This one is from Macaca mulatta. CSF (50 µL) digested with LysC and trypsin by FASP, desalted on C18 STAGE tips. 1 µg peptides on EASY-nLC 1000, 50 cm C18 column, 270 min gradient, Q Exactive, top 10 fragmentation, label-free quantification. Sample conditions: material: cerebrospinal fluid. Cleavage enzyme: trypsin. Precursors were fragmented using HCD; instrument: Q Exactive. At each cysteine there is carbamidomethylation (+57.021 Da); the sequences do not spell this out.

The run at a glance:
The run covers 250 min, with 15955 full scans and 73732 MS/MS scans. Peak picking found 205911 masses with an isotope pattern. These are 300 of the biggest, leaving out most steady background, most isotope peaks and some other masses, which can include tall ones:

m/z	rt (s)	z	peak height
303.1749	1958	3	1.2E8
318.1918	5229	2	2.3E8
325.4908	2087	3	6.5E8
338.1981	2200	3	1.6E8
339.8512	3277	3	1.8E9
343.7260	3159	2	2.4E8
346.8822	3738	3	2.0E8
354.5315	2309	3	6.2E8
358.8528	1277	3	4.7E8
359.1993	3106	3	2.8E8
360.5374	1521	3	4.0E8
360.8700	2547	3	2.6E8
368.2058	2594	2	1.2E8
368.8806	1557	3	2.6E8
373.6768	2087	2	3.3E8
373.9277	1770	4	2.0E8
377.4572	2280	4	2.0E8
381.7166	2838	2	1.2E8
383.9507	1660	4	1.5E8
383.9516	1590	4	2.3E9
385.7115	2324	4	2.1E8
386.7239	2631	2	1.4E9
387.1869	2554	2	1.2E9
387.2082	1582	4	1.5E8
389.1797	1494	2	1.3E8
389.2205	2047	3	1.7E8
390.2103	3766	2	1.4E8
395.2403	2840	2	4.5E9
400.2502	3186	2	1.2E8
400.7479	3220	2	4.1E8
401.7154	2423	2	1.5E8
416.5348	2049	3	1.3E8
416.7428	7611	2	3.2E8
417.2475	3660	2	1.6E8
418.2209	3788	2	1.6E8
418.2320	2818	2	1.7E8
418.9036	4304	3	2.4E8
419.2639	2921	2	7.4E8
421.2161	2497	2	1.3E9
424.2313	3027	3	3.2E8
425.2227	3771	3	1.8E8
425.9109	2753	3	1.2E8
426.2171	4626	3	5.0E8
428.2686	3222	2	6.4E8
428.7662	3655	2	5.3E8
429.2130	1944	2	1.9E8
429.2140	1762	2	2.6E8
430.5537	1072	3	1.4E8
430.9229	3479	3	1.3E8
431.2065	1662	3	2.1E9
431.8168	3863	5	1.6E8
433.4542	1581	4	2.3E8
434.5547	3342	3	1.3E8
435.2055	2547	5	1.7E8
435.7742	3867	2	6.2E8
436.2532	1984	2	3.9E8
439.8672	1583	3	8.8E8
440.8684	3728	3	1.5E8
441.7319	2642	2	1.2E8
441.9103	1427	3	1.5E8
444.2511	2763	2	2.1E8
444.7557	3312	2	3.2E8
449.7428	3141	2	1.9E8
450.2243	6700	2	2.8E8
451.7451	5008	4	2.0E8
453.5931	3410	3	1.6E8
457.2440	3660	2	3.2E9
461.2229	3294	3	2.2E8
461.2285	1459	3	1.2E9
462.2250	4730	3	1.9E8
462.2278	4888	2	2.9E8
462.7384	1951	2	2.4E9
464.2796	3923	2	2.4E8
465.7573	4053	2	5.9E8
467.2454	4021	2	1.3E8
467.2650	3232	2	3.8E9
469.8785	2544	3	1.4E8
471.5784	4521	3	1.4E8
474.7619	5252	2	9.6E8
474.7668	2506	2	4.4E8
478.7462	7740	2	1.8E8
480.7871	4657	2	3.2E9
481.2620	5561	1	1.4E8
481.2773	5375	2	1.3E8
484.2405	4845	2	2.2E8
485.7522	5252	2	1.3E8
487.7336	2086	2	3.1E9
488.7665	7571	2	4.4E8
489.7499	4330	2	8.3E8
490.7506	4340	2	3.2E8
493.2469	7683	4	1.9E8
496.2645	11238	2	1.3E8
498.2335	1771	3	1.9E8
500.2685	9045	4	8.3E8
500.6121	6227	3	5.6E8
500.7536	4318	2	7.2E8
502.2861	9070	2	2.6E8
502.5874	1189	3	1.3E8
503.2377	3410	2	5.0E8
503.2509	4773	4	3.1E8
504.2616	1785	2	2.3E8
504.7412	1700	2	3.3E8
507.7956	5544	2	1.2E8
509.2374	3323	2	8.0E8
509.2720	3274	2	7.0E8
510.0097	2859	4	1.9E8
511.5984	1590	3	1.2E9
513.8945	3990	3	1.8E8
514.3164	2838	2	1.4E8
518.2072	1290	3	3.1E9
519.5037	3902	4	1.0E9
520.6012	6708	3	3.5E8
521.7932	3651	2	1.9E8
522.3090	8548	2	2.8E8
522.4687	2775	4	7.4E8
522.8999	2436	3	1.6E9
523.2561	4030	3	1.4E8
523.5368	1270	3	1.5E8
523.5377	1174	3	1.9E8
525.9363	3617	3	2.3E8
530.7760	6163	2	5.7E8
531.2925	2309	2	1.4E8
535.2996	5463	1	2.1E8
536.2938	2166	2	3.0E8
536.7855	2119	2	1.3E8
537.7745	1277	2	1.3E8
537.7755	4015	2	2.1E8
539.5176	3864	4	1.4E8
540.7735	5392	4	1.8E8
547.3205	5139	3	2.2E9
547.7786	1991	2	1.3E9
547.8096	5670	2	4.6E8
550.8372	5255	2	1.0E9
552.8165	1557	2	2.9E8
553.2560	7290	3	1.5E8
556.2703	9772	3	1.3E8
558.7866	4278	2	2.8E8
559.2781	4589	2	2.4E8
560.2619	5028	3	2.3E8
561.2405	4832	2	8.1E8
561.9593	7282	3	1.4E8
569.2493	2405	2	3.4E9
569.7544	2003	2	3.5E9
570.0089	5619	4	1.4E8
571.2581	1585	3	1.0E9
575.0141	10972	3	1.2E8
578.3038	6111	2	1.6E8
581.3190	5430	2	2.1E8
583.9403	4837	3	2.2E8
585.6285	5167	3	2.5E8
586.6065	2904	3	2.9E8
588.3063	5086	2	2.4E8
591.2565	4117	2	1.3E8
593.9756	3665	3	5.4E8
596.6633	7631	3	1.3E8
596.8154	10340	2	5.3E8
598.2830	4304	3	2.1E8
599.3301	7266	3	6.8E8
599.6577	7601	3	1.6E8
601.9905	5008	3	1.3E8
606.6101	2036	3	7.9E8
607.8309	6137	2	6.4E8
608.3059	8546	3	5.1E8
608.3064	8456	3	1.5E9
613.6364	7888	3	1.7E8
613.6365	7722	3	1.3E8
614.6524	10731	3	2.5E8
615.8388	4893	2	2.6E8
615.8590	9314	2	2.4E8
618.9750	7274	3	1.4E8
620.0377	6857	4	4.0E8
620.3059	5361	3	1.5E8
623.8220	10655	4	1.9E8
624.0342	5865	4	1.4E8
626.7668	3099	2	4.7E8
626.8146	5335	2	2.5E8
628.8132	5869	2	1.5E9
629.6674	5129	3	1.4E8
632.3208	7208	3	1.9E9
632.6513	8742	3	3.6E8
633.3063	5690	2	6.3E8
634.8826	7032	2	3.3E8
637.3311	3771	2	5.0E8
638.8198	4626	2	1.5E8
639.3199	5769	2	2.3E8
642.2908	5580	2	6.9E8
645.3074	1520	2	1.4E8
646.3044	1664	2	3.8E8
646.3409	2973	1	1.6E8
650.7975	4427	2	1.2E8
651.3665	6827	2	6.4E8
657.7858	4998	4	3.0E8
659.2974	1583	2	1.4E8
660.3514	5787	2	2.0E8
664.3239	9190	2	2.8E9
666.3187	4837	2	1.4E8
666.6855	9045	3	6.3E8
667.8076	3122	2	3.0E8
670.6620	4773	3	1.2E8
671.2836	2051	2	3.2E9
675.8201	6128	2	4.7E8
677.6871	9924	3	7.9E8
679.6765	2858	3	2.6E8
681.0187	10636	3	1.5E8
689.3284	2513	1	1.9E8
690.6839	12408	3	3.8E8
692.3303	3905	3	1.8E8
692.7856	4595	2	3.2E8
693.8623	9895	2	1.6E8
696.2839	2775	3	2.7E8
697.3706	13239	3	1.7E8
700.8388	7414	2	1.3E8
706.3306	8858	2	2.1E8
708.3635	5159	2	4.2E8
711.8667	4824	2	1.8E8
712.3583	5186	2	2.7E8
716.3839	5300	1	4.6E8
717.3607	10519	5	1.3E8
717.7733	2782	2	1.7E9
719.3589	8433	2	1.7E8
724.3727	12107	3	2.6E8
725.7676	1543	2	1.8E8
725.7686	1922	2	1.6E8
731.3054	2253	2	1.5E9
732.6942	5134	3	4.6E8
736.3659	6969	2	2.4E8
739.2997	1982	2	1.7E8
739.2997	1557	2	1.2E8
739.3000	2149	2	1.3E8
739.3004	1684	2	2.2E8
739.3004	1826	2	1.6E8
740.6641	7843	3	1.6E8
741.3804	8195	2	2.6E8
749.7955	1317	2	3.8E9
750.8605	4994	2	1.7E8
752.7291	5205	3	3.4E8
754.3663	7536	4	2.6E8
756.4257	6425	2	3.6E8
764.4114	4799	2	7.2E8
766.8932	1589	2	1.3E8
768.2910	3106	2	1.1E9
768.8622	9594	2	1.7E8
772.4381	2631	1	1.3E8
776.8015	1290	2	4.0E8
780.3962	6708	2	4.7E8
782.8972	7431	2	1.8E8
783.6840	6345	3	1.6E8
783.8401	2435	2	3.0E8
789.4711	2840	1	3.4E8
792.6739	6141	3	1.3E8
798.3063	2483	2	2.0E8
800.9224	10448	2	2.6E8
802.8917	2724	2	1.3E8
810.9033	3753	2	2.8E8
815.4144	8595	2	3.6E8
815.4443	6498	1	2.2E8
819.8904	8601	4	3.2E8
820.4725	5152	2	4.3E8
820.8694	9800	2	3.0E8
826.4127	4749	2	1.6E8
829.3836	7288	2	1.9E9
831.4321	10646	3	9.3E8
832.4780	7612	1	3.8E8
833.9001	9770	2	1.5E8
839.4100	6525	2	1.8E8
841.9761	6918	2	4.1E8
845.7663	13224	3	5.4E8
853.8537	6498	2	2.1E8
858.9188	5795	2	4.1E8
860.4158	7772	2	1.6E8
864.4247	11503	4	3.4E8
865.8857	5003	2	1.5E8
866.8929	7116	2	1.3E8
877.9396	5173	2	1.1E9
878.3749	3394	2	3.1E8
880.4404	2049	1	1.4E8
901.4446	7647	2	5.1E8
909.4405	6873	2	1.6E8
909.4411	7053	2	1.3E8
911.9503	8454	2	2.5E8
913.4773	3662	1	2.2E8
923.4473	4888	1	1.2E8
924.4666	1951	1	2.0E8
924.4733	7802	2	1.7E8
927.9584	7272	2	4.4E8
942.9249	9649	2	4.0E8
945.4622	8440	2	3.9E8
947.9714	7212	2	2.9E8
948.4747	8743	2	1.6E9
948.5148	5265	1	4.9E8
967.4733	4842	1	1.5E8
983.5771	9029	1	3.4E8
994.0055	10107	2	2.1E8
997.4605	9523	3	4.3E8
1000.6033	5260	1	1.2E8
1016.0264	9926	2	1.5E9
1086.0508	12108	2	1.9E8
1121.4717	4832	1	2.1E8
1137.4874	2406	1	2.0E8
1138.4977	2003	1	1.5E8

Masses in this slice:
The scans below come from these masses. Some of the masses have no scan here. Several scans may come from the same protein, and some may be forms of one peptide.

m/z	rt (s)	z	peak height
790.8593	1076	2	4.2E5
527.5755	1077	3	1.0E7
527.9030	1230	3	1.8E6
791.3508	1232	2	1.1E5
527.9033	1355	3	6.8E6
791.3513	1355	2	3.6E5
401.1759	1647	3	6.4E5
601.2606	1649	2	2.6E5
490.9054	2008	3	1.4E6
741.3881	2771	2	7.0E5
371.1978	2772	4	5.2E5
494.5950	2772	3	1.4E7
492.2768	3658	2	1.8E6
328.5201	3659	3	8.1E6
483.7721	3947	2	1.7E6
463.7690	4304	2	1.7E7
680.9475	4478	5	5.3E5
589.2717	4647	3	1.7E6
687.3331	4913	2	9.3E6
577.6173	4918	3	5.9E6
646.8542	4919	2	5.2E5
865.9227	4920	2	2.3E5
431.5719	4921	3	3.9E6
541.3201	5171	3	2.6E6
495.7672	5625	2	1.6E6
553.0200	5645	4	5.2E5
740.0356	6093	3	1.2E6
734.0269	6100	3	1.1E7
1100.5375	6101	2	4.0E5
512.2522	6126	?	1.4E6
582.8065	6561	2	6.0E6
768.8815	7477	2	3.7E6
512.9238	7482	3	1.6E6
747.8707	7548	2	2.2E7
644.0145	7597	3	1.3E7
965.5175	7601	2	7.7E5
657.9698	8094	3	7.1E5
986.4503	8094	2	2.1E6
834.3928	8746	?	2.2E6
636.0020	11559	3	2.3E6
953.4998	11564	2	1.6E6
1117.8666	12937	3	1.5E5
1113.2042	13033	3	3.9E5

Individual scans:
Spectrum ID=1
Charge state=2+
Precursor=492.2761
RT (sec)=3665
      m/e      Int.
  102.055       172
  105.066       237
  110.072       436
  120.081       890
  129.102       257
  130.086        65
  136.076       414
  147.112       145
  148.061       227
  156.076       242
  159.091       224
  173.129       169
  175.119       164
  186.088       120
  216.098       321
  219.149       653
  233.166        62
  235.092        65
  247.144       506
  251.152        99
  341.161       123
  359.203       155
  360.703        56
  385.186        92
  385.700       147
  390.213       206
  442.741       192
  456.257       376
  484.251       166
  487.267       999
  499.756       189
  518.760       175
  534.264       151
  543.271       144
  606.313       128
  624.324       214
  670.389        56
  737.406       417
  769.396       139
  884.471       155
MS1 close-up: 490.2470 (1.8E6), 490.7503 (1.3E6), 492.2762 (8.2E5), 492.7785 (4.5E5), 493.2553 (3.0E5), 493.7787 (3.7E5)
Assignments:
imm(H) 110.072
imm(F) 120.081
y1-H2O 129.102
y1-NH3 130.086
y1 147.112
imm(W) 159.091
a2 219.149
b2 247.144
IH internal 251.152
PGW internal 341.161
y3 390.213
y7++ 442.741
y4 487.267
y5 624.324
y6 737.406
y7 884.471
Suggested sequence: VFIHPGWK (confident, 99%)
From: Complement C1s (C1S, F7EI47)

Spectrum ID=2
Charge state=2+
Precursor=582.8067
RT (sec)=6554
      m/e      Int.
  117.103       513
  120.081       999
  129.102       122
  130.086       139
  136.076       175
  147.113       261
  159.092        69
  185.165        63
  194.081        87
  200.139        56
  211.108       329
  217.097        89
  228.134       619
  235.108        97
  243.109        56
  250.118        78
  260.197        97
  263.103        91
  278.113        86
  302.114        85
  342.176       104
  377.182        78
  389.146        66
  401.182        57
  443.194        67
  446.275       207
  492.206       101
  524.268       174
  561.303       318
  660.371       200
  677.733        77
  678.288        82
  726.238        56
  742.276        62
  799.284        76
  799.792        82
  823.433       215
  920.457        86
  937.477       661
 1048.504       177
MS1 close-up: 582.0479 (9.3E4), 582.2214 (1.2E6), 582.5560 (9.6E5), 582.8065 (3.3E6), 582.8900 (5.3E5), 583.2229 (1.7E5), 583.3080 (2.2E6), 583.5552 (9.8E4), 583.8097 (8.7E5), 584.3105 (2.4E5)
Assignments:
y1-H2O 129.102
y1-NH3 130.086
imm(Y) 136.076
y1 147.113
imm(W) 159.092
a2 200.139
b2-NH3 211.108
b2 228.134
QN internal 243.109
NY-CO internal 250.118
y2 260.197
NY internal 278.113
DW internal 302.114
b3 342.176
NYV internal 377.182
VDW internal 401.182
y3 446.275
NYVD internal 492.206
y8-H2O++ 524.268
y4 561.303
y5 660.371
y6 823.433
y7-NH3 920.457
y7 937.477
y8-NH3 1048.504
Suggested sequence: VQNYVDWIK (confident, 99%)
From: Complement C1s (C1S, F7EI47)

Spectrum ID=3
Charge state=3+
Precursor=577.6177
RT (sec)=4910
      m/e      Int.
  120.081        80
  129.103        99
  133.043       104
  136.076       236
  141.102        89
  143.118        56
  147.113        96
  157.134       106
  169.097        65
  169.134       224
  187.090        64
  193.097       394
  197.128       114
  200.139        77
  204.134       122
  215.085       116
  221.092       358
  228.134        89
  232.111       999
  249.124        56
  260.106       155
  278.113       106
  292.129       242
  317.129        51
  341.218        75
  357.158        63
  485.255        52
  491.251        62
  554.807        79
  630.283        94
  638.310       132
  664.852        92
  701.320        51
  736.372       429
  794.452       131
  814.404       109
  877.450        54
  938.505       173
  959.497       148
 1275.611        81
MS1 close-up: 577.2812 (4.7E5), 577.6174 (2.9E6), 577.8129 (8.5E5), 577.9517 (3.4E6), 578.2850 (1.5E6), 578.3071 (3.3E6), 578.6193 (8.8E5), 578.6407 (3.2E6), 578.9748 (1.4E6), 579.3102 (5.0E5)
Assignments:
imm(F) 120.081
y1-H2O 129.103
a1 133.043
y1 147.113
VP-CO internal 169.134
VP internal 197.128
y2 204.134
a2 232.111
b2 260.106
VCG internal 317.129
b3 357.158
y13+++ 491.251
y11++ 638.310
y13++ 736.372
y8 959.497
y11 1275.611
Suggested sequence: CVPVCGVPREPFEGK (probable, 90%)
From: Complement C1s (C1S, F7EI47)

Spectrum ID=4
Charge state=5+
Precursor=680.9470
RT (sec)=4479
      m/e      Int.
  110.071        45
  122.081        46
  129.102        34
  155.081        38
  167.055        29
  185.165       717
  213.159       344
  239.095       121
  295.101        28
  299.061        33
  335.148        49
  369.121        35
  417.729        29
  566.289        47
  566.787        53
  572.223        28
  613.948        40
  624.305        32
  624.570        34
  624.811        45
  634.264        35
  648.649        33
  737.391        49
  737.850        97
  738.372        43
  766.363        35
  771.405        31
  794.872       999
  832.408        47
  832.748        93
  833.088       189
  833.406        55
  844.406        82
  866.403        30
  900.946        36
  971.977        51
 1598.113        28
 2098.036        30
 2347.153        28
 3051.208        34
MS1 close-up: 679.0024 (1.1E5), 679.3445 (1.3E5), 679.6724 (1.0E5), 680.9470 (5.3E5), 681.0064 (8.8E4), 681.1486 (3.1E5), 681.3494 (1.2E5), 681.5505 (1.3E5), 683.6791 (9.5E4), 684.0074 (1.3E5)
Assignments: none
Suggested sequence: no peptide assigned

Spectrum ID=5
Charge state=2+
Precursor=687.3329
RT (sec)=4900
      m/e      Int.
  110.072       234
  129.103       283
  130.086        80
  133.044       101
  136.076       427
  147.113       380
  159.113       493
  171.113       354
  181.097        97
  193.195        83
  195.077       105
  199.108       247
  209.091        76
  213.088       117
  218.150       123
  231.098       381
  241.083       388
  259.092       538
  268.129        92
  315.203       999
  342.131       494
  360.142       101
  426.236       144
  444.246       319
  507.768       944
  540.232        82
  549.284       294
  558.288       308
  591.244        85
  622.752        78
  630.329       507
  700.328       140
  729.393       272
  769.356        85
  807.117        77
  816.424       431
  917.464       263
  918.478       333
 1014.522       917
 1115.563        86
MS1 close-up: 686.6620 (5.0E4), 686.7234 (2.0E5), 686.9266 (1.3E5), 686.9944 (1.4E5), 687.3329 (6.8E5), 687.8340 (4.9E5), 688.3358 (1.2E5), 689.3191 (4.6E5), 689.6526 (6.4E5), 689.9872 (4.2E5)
Assignments:
y1-H2O 129.103
y1-NH3 130.086
y1 147.113
TP-CO internal 171.113
TP-H2O internal 181.097
TP internal 199.108
y2 218.150
a2 231.098
b2-H2O 241.083
b2 259.092
y3 315.203
b3-H2O 342.131
b3 360.142
y4-H2O 426.236
y4 444.246
y9++ 507.768
b5-H2O 540.232
y10-H2O++ 549.284
y10++ 558.288
y5 630.329
PTSVWE internal 700.328
y6 729.393
y7 816.424
y8 917.464
y9 1014.522
y10 1115.563
Suggested sequence: EETPTSVWEPAK (confident, 99%)
From: Complement C1s (C1S, F7EI47)

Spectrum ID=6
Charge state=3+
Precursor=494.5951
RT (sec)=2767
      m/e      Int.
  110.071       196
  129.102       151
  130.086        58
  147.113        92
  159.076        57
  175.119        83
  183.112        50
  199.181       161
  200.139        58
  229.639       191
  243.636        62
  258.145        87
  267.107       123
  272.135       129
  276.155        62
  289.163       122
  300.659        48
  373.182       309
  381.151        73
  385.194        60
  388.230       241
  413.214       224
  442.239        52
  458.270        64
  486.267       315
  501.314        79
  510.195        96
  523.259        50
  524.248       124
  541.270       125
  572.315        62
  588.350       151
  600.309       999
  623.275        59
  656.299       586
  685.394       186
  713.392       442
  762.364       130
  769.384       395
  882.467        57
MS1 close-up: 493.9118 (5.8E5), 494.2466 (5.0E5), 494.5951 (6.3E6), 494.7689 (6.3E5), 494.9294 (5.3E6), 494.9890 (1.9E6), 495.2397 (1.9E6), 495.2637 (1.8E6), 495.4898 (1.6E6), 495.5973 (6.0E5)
Assignments:
imm(H) 110.071
y1-H2O 129.102
y1-NH3 130.086
y1 147.113
b4++ 243.636
y2-H2O 258.145
HE internal 267.107
b2 272.135
y2 276.155
b5++ 300.659
b3 373.182
DQH internal 381.151
y6++ 385.194
y3 413.214
a4 458.270
b4 486.267
DQHE internal 510.195
y4-H2O 523.259
y4-NH3 524.248
y4 541.270
a5 572.315
b5 600.309
y5 656.299
a6 685.394
b6 713.392
y6 769.384
y7 882.467
Suggested sequence: RDTINLLDQHEK (confident, 99%)
From: Golgi membrane protein 1 (GOLM1, F7FX41)

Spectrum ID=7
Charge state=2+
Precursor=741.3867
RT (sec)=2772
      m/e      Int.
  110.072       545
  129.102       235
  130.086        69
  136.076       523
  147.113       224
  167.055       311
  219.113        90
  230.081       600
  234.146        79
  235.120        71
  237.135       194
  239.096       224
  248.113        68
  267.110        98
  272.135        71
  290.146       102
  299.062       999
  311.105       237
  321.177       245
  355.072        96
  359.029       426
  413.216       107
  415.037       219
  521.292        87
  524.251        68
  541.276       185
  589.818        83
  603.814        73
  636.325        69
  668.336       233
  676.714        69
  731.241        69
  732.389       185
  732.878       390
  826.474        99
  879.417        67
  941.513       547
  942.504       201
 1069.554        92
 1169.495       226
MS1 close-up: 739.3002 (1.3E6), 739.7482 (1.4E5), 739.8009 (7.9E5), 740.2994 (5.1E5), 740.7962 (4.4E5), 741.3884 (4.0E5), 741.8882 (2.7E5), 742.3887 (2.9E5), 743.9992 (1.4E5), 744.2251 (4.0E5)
The same neutral mass as scan 6, in a different charge state and at about the same time. Shared peaks include scan 6's b2, y1, y3 and y4.
Assignments:
imm(H) 110.072
y1-H2O 129.102
y1-NH3 130.086
y1 147.113
b2 272.135
y3 413.216
y4-NH3 524.251
y4 541.276
b10++ 603.814
b11++ 668.336
precursor-H2O++ 732.389
precursor-NH3++ 732.878
b7 826.474
b8 941.513
b9 1069.554
Suggested sequence: RDTINLLDQHEK (confident, 99%)
From: Golgi membrane protein 1 (GOLM1, F7FX41)

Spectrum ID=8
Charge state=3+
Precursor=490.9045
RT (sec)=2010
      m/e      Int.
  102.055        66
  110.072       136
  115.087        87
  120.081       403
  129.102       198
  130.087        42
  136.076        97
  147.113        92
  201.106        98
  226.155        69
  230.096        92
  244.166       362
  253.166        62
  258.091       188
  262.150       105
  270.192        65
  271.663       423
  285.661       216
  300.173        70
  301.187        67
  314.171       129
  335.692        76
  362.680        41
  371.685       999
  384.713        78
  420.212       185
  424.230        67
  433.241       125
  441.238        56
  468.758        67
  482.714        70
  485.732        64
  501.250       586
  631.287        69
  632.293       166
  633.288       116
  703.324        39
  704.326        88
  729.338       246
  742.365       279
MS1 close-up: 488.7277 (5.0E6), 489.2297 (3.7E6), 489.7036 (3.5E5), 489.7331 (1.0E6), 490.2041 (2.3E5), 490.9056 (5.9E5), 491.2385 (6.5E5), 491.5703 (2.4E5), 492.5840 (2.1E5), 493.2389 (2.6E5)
Assignments:
imm(H) 110.072
y1-H2O 129.102
y1-NH3 130.087
imm(Y) 136.076
y1 147.113
y2-H2O 226.155
PC-CO internal 230.096
y2 244.166
b2-NH3 253.166
PC internal 258.091
b2 270.192
b4++ 285.661
b5++ 314.171
b6-H2O++ 362.680
b6++ 371.685
b7++ 420.212
b8++ 485.732
y4 501.250
y5 632.293
y6 729.338
b6 742.365
Suggested sequence: LRYHGDPMPCPK (confident, 99%)
From: Complement C1s (C1S, F7EI47)

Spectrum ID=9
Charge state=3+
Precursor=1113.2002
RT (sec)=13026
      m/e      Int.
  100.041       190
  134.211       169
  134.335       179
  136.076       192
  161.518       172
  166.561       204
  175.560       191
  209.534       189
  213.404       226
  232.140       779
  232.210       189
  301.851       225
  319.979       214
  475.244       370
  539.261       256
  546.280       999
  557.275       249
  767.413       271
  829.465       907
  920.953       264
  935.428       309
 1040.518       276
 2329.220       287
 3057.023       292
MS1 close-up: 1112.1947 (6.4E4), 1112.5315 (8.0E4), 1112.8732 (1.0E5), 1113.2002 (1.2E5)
Assignments:
imm(Y) 136.076
y2 232.140
y4 475.244
b6-H2O 539.261
y5 546.280
b6 557.275
b8 767.413
y8 829.465
b10 1040.518
Suggested sequence: MGPTVAPICLPGTSSDYN(+0.98)LMDGDLGLIAGWGR isolated at M+2 (possible, 45%); or MGPTVAPICLPGTSSDYNLMDGDLGLIAGWGR isolated at M+3 (unlikely, 15%)
Deamidation and a 13C precursor both add about 1 Da.
From: Complement C1s (C1S, F7EI47), if the peptide is right

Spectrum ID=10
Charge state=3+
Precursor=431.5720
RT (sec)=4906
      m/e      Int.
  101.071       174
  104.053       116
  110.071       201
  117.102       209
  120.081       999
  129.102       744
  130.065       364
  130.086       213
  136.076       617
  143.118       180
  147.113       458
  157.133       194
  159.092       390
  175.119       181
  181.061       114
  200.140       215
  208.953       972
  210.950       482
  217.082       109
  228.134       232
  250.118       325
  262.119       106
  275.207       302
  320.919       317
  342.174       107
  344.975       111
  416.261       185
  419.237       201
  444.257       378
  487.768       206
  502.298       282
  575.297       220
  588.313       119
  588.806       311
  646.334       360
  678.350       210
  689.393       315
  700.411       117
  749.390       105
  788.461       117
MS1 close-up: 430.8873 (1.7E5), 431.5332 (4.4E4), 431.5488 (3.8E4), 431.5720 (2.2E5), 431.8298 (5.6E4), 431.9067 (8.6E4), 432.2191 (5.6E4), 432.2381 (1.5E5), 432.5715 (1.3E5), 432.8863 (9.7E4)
Against scan 2, this peptide measures about 128.10 Da heavier. Recurring here: scan 2's b2, b3 and y1. Shifted by that mass: scan 2's y4 to 689.393 (y5 here), y5 to 788.461 (y6 here).
Assignments:
imm(Q) 101.071
y1-H2O 129.102
y1-NH3 130.086
imm(Y) 136.076
y1 147.113
imm(W) 159.092
a2 200.140
b2 228.134
y2 275.207
b3 342.174
y9-H2O++ 588.313
y9-NH3++ 588.806
y5 689.393
y6 788.461
Suggested sequence: VQNYVDWIKK (confident, 99%)
From: Complement C1s (C1S, F7EI47)

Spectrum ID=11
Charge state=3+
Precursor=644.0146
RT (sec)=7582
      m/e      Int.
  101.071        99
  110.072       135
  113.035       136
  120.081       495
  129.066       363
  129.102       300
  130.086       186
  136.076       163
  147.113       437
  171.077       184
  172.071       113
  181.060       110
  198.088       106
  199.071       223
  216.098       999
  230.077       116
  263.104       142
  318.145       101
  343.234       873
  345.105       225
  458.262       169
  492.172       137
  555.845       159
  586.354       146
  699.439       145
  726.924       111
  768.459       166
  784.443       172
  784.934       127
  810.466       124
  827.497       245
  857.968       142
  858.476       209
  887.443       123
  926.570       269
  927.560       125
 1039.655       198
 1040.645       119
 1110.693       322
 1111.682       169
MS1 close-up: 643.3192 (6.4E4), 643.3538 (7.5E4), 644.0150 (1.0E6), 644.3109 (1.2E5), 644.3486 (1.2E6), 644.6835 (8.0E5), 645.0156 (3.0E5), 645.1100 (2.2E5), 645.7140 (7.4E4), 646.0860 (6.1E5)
Assignments:
imm(Q) 101.071
imm(F) 120.081
y1-H2O 129.102
y1-NH3 130.086
y1 147.113
b2-H2O 198.088
b2-NH3 199.071
b2 216.098
DN internal 230.077
FD internal 263.104
y3 343.234
DND internal 345.105
y4 458.262
FDND internal 492.172
y10++ 555.845
y5 586.354
y6 699.439
y13++ 726.924
y14++ 784.443
y7-NH3 810.466
y7 827.497
y15++ 857.968
y15++ isotope 858.476
y8 926.570
y9 1039.655
y10 1110.693
Suggested sequence: TNFDNDIALVQLKDPVK (confident, 99%)
From: Complement C1s (C1S, F7EI47)

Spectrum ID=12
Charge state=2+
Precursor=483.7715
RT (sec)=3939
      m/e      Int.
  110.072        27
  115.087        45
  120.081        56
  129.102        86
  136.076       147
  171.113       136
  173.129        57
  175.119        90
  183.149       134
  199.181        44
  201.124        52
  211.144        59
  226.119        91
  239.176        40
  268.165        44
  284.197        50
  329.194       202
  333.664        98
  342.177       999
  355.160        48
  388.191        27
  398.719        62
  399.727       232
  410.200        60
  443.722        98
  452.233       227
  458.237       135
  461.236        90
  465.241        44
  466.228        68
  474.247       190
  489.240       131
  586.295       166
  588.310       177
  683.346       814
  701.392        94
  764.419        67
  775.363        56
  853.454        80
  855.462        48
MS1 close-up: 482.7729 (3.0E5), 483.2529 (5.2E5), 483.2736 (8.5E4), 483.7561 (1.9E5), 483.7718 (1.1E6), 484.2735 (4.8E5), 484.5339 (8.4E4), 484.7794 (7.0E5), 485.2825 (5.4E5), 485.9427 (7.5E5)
Assignments:
b2 171.113
y1 175.119
LP-CO internal 183.149
LP internal 211.144
PQ internal 226.119
GLP internal 268.165
b3 284.197
y3 329.194
y6-NH3++ 333.664
y6++ 342.177
PQE internal 355.160
y7++ 398.719
y4 458.237
y5 586.295
y6 683.346
y8 853.454
Suggested sequence: LGLPQEPGR (confident, 99%)
From: Golgi membrane protein 1 (GOLM1, F7FX41)

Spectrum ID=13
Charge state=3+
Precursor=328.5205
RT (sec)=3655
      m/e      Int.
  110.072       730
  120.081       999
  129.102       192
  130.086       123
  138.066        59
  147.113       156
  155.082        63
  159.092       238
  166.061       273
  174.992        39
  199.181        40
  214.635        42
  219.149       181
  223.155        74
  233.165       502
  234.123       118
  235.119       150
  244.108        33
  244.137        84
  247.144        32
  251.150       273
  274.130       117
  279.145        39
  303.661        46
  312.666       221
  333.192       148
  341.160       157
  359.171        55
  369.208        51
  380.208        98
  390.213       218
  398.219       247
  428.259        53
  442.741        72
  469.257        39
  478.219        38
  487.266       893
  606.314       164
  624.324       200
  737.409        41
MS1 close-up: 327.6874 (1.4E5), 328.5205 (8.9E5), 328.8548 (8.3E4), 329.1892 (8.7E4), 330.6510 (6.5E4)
The same neutral mass as scan 1, in a different charge state and at about the same time. Recurring here: that scan's b2, y1, y3, y4, y5, y6 and y7++.
Assignments:
imm(H) 110.072
imm(F) 120.081
y1-H2O 129.102
y1-NH3 130.086
y1 147.113
PG internal 155.082
imm(W) 159.092
a2 219.149
IH-CO internal 223.155
HP internal 235.119
GW internal 244.108
y4++ 244.137
b2 247.144
IH internal 251.150
y5++ 312.666
y2 333.192
PGW internal 341.160
y6++ 369.208
y3 390.213
FIH internal 398.219
y7++ 442.741
y4-H2O 469.257
HPGW internal 478.219
y4 487.266
y5 624.324
y6 737.409
Suggested sequence: VFIHPGWK (confident, 99%)
From: Complement C1s (C1S, F7EI47)

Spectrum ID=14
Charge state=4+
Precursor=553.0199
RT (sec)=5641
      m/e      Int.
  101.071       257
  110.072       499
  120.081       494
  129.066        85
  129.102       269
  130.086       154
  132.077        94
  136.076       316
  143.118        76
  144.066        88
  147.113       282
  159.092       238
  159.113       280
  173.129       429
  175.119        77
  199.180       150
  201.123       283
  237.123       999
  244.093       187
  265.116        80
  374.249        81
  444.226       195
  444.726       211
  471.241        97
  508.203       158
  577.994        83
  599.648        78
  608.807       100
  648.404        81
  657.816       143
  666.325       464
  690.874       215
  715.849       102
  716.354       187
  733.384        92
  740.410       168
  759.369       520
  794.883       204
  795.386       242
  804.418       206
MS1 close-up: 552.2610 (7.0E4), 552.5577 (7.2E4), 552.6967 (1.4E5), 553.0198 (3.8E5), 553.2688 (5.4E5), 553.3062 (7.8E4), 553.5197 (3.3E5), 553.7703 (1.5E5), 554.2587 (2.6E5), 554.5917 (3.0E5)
Assignments:
imm(Q) 101.071
imm(H) 110.072
imm(F) 120.081
GA internal 129.066
y1-H2O 129.102
y1-NH3 130.086
imm(Y) 136.076
y1 147.113
a2 237.123
GAD internal 244.093
b2 265.116
y3 374.249
y8++ 471.241
b5 508.203
y10++ 608.807
y11-NH3++ 657.816
y11++ 666.325
y12++ 715.849
y6-NH3 716.354
y6 733.384
y13++ 759.369
y14++ 794.883
y14++ isotope 795.386
y7 804.418
Suggested sequence: TYGADLASVDFQHATEEARK (confident, 99%)
From: Serpin family B member 1 (SERPINB1, A0A5F8AVB2)

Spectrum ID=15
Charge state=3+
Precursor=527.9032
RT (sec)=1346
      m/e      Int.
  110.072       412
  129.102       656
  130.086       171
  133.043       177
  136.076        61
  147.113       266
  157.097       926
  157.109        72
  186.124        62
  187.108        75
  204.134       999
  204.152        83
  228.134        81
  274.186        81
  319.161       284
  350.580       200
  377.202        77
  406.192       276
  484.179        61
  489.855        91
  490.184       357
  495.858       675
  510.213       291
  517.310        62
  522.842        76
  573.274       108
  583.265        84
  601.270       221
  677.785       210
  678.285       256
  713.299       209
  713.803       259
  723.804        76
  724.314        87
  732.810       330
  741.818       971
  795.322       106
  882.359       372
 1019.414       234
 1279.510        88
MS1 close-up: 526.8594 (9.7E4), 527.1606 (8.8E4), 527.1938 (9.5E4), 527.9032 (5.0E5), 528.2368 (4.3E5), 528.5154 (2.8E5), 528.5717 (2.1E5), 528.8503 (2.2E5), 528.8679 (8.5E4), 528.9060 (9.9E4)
Assignments:
imm(H) 110.072
a2 129.102
y1-NH3 130.086
imm(C(cam)) 133.043
y1 147.113
b2 157.097
y2-H2O 186.124
y2-NH3 187.108
y2 204.134
b3 228.134
y3 319.161
y4 406.192
y9++ 510.213
y12++ 677.785
y12++ isotope 678.285
y13++ 713.299
y13++ isotope 713.803
y14-H2O++ 732.810
y14++ 741.818
y7 795.322
y8 882.359
y9 1019.414
Suggested sequence: VGATSFHSTCQSN(+0.98)GK (confident, 99%)
From: Complement C1s (C1S, F7EI47)

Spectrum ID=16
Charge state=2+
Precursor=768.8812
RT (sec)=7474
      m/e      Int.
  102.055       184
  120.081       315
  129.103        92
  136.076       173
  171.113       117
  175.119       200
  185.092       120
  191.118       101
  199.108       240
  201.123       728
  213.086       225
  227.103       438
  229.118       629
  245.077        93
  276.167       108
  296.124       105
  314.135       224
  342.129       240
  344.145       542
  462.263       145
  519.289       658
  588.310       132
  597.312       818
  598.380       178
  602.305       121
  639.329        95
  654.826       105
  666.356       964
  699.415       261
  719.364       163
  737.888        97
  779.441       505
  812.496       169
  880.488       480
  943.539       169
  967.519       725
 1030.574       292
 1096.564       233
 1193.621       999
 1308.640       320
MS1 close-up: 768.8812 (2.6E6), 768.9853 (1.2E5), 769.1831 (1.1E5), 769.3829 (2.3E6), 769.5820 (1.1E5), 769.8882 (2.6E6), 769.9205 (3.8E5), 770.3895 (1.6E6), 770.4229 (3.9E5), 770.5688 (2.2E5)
Assignments:
imm(E) 102.055
imm(F) 120.081
y1 175.119
DP-CO internal 185.092
PE-CO internal 199.108
a2 201.123
DP internal 213.086
PE internal 227.103
b2 229.118
ED internal 245.077
y2 276.167
PES-H2O internal 296.124
PES internal 314.135
EDP internal 342.129
b3 344.145
y4 462.263
y5 519.289
y11-H2O++ 588.310
y11++ 597.312
y12++ 654.826
y6 666.356
y7 779.441
y8 880.488
y9 967.519
y10 1096.564
y11 1193.621
y12 1308.640
Suggested sequence: VEDPESTLFGSVTR (confident, 99%)
From: Complement C1s (C1S, F7EI47)

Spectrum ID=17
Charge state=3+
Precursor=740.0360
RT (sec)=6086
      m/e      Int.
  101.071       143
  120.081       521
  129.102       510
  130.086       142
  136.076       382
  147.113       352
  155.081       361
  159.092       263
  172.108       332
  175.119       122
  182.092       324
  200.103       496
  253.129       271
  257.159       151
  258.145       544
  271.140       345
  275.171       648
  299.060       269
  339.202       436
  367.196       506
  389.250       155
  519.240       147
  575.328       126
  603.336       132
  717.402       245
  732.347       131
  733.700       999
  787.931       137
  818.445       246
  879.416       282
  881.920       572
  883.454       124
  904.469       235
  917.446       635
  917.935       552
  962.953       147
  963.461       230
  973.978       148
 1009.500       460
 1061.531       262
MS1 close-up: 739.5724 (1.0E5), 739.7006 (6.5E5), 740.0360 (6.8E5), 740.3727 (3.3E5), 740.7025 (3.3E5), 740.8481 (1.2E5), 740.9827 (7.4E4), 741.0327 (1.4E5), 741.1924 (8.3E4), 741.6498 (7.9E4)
Assignments:
a1 101.071
imm(F) 120.081
y1-H2O 129.102
y1-NH3 130.086
y1 147.113
a2 172.108
b2-H2O 182.092
b2 200.103
b3-H2O 253.129
y2-H2O 257.159
y2-NH3 258.145
b3 271.140
y2 275.171
b4-NH3 367.196
y4 519.240
y6 732.347
precursor-H2O+++ 733.700
y7 879.416
y15++ 881.920
y16++ 917.446
b18-H2O++ 962.953
b18-NH3++ 963.461
y17++ 973.978
y18++ 1009.500
Suggested sequence: QAALAGNDRNIDVFNVEDQK isolated at M+1 (probable, 90%)
From: Golgi membrane protein 1 (GOLM1, F7FX41)

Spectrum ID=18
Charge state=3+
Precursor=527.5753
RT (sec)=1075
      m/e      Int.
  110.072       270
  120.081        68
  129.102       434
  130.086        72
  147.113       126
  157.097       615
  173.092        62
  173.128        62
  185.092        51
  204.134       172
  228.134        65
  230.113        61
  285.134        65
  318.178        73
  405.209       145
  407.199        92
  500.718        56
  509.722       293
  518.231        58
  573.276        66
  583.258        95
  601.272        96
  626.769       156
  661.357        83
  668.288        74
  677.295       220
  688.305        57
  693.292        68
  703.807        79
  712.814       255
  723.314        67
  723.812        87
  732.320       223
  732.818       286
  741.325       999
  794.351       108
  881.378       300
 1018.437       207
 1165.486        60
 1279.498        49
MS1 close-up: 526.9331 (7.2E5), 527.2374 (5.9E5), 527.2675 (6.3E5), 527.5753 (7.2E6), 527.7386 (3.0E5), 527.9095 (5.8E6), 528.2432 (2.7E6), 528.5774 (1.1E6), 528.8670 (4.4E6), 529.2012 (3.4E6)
Relative to scan 15, this peptide measures about 0.98 Da lighter. The peaks in common include that scan's b2, b3, y1 and y2. Moved by the same mass: that scan's y3 to 318.178, y4 to 405.209, y7 to 794.351, y8 to 881.378, y9 to 1018.437.
Assignments:
imm(H) 110.072
imm(F) 120.081
a2 129.102
y1-NH3 130.086
y1 147.113
b2 157.097
AT internal 173.092
y2 204.134
b3 228.134
GAT internal 230.113
FH internal 285.134
y3 318.178
y4 405.209
y9-H2O++ 500.718
y9++ 509.722
y10++ 583.258
y11++ 626.769
y12-H2O++ 668.288
y12++ 677.295
y6 693.292
y13-H2O++ 703.807
y13++ 712.814
y14-H2O++ 732.320
y14-NH3++ 732.818
y14++ 741.325
y7 794.351
y8 881.378
y9 1018.437
Suggested sequence: VGATSFHSTCQSNGK (confident, 99%)
From: Complement C1s (C1S, F7EI47)

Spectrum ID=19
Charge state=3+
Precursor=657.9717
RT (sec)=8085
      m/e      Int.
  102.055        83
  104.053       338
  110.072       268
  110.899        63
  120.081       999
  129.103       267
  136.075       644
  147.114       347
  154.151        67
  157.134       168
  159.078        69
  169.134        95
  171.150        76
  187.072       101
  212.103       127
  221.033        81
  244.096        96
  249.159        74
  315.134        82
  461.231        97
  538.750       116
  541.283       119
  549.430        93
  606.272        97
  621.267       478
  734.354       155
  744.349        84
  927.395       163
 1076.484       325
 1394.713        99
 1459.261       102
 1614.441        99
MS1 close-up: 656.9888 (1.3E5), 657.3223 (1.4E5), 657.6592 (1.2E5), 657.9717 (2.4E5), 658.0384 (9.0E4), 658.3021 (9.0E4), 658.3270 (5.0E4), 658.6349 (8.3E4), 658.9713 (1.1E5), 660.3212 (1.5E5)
Assignments:
imm(E) 102.055
imm(M) 104.053
imm(F) 120.081
y1-H2O 129.103
imm(Y) 136.075
y1 147.114
a2 159.078
b2 187.072
PN internal 212.103
DAG internal 244.096
b4 315.134
y5 461.231
y10++ 538.750
y6 621.267
y7 734.354
y10 1076.484
Suggested sequence: ADAGAYVFTPNMICAGGEK (probable, 90%)
From: Complement C1s (C1S, F7EI47)

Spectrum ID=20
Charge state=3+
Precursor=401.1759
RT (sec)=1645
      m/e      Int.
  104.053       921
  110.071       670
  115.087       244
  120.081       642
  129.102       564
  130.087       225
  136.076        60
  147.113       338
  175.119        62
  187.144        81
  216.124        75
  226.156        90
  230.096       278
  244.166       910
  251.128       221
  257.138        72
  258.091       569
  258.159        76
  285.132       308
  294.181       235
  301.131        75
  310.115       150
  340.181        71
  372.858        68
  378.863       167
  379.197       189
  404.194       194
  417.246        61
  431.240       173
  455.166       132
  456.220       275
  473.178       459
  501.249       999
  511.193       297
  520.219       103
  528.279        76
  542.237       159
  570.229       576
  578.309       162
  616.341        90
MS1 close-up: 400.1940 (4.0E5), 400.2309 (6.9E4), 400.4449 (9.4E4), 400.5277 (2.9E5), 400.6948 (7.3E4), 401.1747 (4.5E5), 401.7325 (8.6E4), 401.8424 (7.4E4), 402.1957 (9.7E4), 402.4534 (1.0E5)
Relative to scan 8, the neutral mass is about 269.19 Da lighter. Shared peaks include that scan's y1, y2 and y4. Shifted by that mass: that scan's b6 to 473.178 (b4 here).
Assignments:
imm(M) 104.053
imm(H) 110.071
y1-H2O 129.102
y1-NH3 130.087
imm(Y) 136.076
y1 147.113
y2-H2O 226.156
PC-CO internal 230.096
y2 244.166
y4++ 251.128
PC internal 258.091
b2 301.131
HGD internal 310.115
y3 404.194
b4-H2O 455.166
b4 473.178
y4 501.249
a5 542.237
b5 570.229
Suggested sequence: YHGDPMPCPK (confident, 99%)
From: Complement C1s (C1S, F7EI47)

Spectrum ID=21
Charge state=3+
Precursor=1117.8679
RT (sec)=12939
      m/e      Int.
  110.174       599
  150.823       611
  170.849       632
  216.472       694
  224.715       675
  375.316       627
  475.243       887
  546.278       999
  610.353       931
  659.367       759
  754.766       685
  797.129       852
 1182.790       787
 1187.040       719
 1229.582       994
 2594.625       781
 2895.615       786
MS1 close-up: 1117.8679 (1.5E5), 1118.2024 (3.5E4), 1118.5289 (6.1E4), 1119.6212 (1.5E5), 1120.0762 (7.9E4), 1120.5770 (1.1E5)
Assignments:
y4 475.243
y5 546.278
y6 659.367
Suggested sequence: MGPTVAPICLPGTSSDYNLM(+15.99)DGDLGLIAGWGR isolated at M+1 (unlikely, 35%); or MGPTVAPICLP(+15.99)GTSSDYNLMDGDLGLIAGWGR isolated at M+1 (unlikely, 20%)
Localization is not certain.
From: Complement C1s (C1S, F7EI47), if the peptide is right

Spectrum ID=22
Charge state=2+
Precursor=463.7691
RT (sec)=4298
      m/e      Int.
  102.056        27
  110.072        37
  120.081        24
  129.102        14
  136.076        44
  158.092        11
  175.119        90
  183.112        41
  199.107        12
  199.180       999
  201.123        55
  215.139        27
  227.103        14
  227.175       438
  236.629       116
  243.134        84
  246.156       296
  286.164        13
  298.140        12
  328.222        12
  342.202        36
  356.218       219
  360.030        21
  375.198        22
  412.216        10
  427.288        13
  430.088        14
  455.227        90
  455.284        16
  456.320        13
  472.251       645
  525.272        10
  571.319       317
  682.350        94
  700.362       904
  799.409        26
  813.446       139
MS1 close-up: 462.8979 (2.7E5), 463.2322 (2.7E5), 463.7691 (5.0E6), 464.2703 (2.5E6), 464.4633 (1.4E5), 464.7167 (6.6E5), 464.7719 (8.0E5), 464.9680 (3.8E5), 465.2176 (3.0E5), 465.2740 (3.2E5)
Assignments:
imm(E) 102.056
y1-NH3 158.092
y1 175.119
PE-CO internal 199.107
a2 199.180
LE-CO internal 215.139
PE internal 227.103
b2 227.175
y4++ 236.629
LE internal 243.134
y2 246.156
y5++ 286.164
PEA internal 298.140
a3 328.222
LEV internal 342.202
b3 356.218
y3 375.198
a4 427.288
y4-NH3 455.227
b4 455.284
y4 472.251
y5 571.319
y6-H2O 682.350
y6 700.362
y7 813.446
Suggested sequence: LLEVPEAR (confident, 99%)
From: Complement C1s (C1S, F7EI47)

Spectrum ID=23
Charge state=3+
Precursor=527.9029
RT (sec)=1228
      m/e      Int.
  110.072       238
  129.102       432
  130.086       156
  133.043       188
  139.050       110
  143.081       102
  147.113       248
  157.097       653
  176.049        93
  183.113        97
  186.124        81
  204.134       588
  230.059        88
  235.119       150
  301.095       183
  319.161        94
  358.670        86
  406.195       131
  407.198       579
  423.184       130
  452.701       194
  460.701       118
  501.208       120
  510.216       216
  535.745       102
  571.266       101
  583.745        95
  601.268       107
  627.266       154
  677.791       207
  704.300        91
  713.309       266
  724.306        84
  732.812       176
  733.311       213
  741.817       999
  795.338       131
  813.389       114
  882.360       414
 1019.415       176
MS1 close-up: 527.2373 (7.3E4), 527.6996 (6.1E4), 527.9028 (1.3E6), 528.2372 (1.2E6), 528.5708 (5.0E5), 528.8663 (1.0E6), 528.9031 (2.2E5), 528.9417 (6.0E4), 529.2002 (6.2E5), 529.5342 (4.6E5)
Same precursor as scan 15, but 2 min earlier. Recurring here: that scan's y4, y7, y8, y9, y9++, y12++, y13++ and y14++.
Assignments:
imm(H) 110.072
a2 129.102
y1-NH3 130.086
imm(C(cam)) 133.043
y1 147.113
b2 157.097
y2-H2O 186.124
y2 204.134
y3 319.161
y4 406.195
y9-H2O++ 501.208
y9++ 510.216
y10++ 583.745
y11++ 627.266
y12++ 677.791
y13-H2O++ 704.300
y13++ 713.309
y14-H2O++ 732.812
y14-NH3++ 733.311
y14++ 741.817
y7 795.338
y8 882.360
y9 1019.415
Suggested sequence: VGATSFHSTCQSN(+0.98)GK (confident, 99%)
From: Complement C1s (C1S, F7EI47)

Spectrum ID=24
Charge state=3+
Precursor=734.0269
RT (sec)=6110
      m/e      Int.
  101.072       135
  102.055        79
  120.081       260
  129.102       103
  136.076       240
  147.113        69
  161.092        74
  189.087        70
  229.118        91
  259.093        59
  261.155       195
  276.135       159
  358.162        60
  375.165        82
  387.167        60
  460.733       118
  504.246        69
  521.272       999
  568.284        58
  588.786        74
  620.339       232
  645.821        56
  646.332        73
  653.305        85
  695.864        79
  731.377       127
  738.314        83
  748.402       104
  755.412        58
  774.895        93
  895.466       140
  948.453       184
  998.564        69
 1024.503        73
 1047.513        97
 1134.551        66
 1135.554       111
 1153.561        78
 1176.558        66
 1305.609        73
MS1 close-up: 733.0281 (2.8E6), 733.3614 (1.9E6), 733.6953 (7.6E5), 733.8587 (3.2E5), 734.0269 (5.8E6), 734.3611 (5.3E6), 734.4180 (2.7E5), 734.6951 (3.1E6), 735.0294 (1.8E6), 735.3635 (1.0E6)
Assignments:
imm(Q) 101.072
imm(E) 102.055
imm(F) 120.081
y1-H2O 129.102
imm(Y) 136.076
y1 147.113
a2 161.092
b2 189.087
VE internal 229.118
EE internal 259.093
y2 261.155
FQ internal 276.135
VEE internal 358.162
PYN internal 375.165
y4-NH3 504.246
y4 521.272
b11++ 588.786
y5 620.339
b12++ 653.305
y6-NH3 731.377
b7 738.314
y6 748.402
y7 895.466
b9 948.453
y8 1024.503
b10 1047.513
y9-H2O 1135.554
y9 1153.561
b11 1176.558
b12 1305.609
Suggested sequence: TSNNPHSPIVEEFQVPYNK (confident, 99%)
From: Complement C1s (C1S, F7EI47)

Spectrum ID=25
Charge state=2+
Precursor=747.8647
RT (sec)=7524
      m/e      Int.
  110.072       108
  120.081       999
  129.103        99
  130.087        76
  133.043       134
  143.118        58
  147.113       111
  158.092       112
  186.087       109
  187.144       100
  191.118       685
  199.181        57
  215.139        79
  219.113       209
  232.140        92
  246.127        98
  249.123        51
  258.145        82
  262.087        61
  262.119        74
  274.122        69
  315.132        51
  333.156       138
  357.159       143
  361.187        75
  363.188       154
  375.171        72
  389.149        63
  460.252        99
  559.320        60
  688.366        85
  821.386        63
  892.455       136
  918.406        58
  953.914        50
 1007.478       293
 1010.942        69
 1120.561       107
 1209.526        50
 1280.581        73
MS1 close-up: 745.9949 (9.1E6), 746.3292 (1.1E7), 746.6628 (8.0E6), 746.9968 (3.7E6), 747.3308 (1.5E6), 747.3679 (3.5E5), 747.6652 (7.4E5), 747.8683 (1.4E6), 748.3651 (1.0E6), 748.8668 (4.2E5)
Assignments:
imm(F) 120.081
imm(C(cam)) 133.043
y1-NH3 158.092
a2 187.144
b2 215.139
y2 232.140
CL-CO internal 246.127
TC internal 262.087
CL internal 274.122
b3-H2O 357.159
y3 361.187
b3 375.171
CLD internal 389.149
y4 460.252
y5 559.320
y6 688.366
y8 892.455
b8-H2O 918.406
y9 1007.478
y10 1120.561
y11 1280.581
Suggested sequence: ITCLDGFEVVEGR (confident, 99%)
From: Complement C1s (C1S, F7EI47)

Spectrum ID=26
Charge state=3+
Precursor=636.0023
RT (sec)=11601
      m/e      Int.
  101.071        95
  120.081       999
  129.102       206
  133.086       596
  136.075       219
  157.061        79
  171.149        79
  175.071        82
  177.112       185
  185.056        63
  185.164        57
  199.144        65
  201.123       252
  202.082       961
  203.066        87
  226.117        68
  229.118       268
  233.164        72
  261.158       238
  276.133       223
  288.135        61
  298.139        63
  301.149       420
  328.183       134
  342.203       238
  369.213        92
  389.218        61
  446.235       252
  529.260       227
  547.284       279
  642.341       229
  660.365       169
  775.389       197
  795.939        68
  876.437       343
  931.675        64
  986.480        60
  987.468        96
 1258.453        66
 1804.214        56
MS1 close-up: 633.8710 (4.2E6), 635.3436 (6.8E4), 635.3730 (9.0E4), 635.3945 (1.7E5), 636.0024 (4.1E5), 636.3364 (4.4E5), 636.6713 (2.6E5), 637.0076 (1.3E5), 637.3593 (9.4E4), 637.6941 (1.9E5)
Assignments:
imm(Q) 101.071
imm(F) 120.081
y1-H2O 129.102
b2-NH3 185.056
LD-CO internal 201.123
b2 202.082
LD internal 229.118
y2 261.158
FQ internal 276.133
b3 301.149
VLD internal 328.183
LDI internal 342.203
y3 389.218
y4 446.235
b5 529.260
y5 547.284
b6 642.341
y6 660.365
y7 775.389
y8 876.437
y9-H2O 986.480
y9-NH3 987.468
Suggested sequence: SNVLDIIFQTDLTGQNK (confident, 99%)
From: Complement C1s (C1S, F7EI47)

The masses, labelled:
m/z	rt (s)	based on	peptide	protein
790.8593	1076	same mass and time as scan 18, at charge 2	VGATSFHSTCQSNGK	C1S
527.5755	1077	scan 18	VGATSFHSTCQSNGK	C1S
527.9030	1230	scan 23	VGATSFHSTCQSN(+0.98)GK	C1S
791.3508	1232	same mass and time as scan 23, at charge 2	VGATSFHSTCQSN(+0.98)GK	C1S
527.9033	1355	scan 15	VGATSFHSTCQSN(+0.98)GK	C1S
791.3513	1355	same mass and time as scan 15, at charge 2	VGATSFHSTCQSN(+0.98)GK	C1S
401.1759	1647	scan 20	YHGDPMPCPK	C1S
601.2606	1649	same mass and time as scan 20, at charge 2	YHGDPMPCPK	C1S
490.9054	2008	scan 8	LRYHGDPMPCPK	C1S
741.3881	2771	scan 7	RDTINLLDQHEK	GOLM1
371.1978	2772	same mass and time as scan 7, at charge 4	RDTINLLDQHEK	GOLM1
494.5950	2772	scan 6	RDTINLLDQHEK	GOLM1
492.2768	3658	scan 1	VFIHPGWK	C1S
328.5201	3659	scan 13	VFIHPGWK	C1S
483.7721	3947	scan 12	LGLPQEPGR	GOLM1
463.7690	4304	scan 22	LLEVPEAR	C1S
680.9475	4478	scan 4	no label	-
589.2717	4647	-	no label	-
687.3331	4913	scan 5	EETPTSVWEPAK	C1S
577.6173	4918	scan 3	CVPVCGVPREPFEGK	C1S
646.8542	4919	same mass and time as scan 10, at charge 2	VQNYVDWIKK	C1S
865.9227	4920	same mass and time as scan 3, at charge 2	CVPVCGVPREPFEGK	C1S
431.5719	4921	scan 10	VQNYVDWIKK	C1S
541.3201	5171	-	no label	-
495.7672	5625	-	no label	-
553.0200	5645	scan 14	TYGADLASVDFQHATEEARK	SERPINB1
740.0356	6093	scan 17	QAALAGNDRNIDVFNVEDQK isolated at M+1	GOLM1
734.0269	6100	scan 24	TSNNPHSPIVEEFQVPYNK	C1S
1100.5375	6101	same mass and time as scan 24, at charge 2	TSNNPHSPIVEEFQVPYNK	C1S
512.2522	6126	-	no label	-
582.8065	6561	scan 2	VQNYVDWIK	C1S
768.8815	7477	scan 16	VEDPESTLFGSVTR	C1S
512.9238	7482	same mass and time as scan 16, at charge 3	VEDPESTLFGSVTR	C1S
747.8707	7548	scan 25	ITCLDGFEVVEGR	C1S
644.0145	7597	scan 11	TNFDNDIALVQLKDPVK	C1S
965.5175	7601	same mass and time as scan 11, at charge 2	TNFDNDIALVQLKDPVK	C1S
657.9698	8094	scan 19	ADAGAYVFTPNMICAGGEK	C1S
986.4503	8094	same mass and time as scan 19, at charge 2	ADAGAYVFTPNMICAGGEK	C1S
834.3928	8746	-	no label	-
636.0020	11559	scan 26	SNVLDIIFQTDLTGQNK	C1S
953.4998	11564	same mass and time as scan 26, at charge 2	SNVLDIIFQTDLTGQNK	C1S
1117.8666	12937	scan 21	MGPTVAPICLPGTSSDYNLM(+15.99)DGDLGLIAGWGR isolated at M+1 (only a guess)	C1S, if the peptide is right
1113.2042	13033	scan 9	MGPTVAPICLPGTSSDYN(+0.98)LMDGDLGLIAGWGR isolated at M+2 (only a guess)	C1S, if the peptide is right

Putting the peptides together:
- Scans 1, 2, 3, 5, 8, 10, 11, 13, 15, 16, 18, 19, 20, 22, 23, 24, 25 and 26: 15 peptides of Complement C1s (C1S, F7EI47). These scans cover residues 87-105, 265-281, 285-308, 319-346, 370-383, 421-435, 508-540, 605-623 and 668-677 of its 688 residues. Scans 9 and 21 may belong here too.
- Scans 6, 7, 12 and 17: 3 peptides of Golgi membrane protein 1 (GOLM1, F7FX41). These scans cover residues 271-279 and 368-399 of its 404 residues.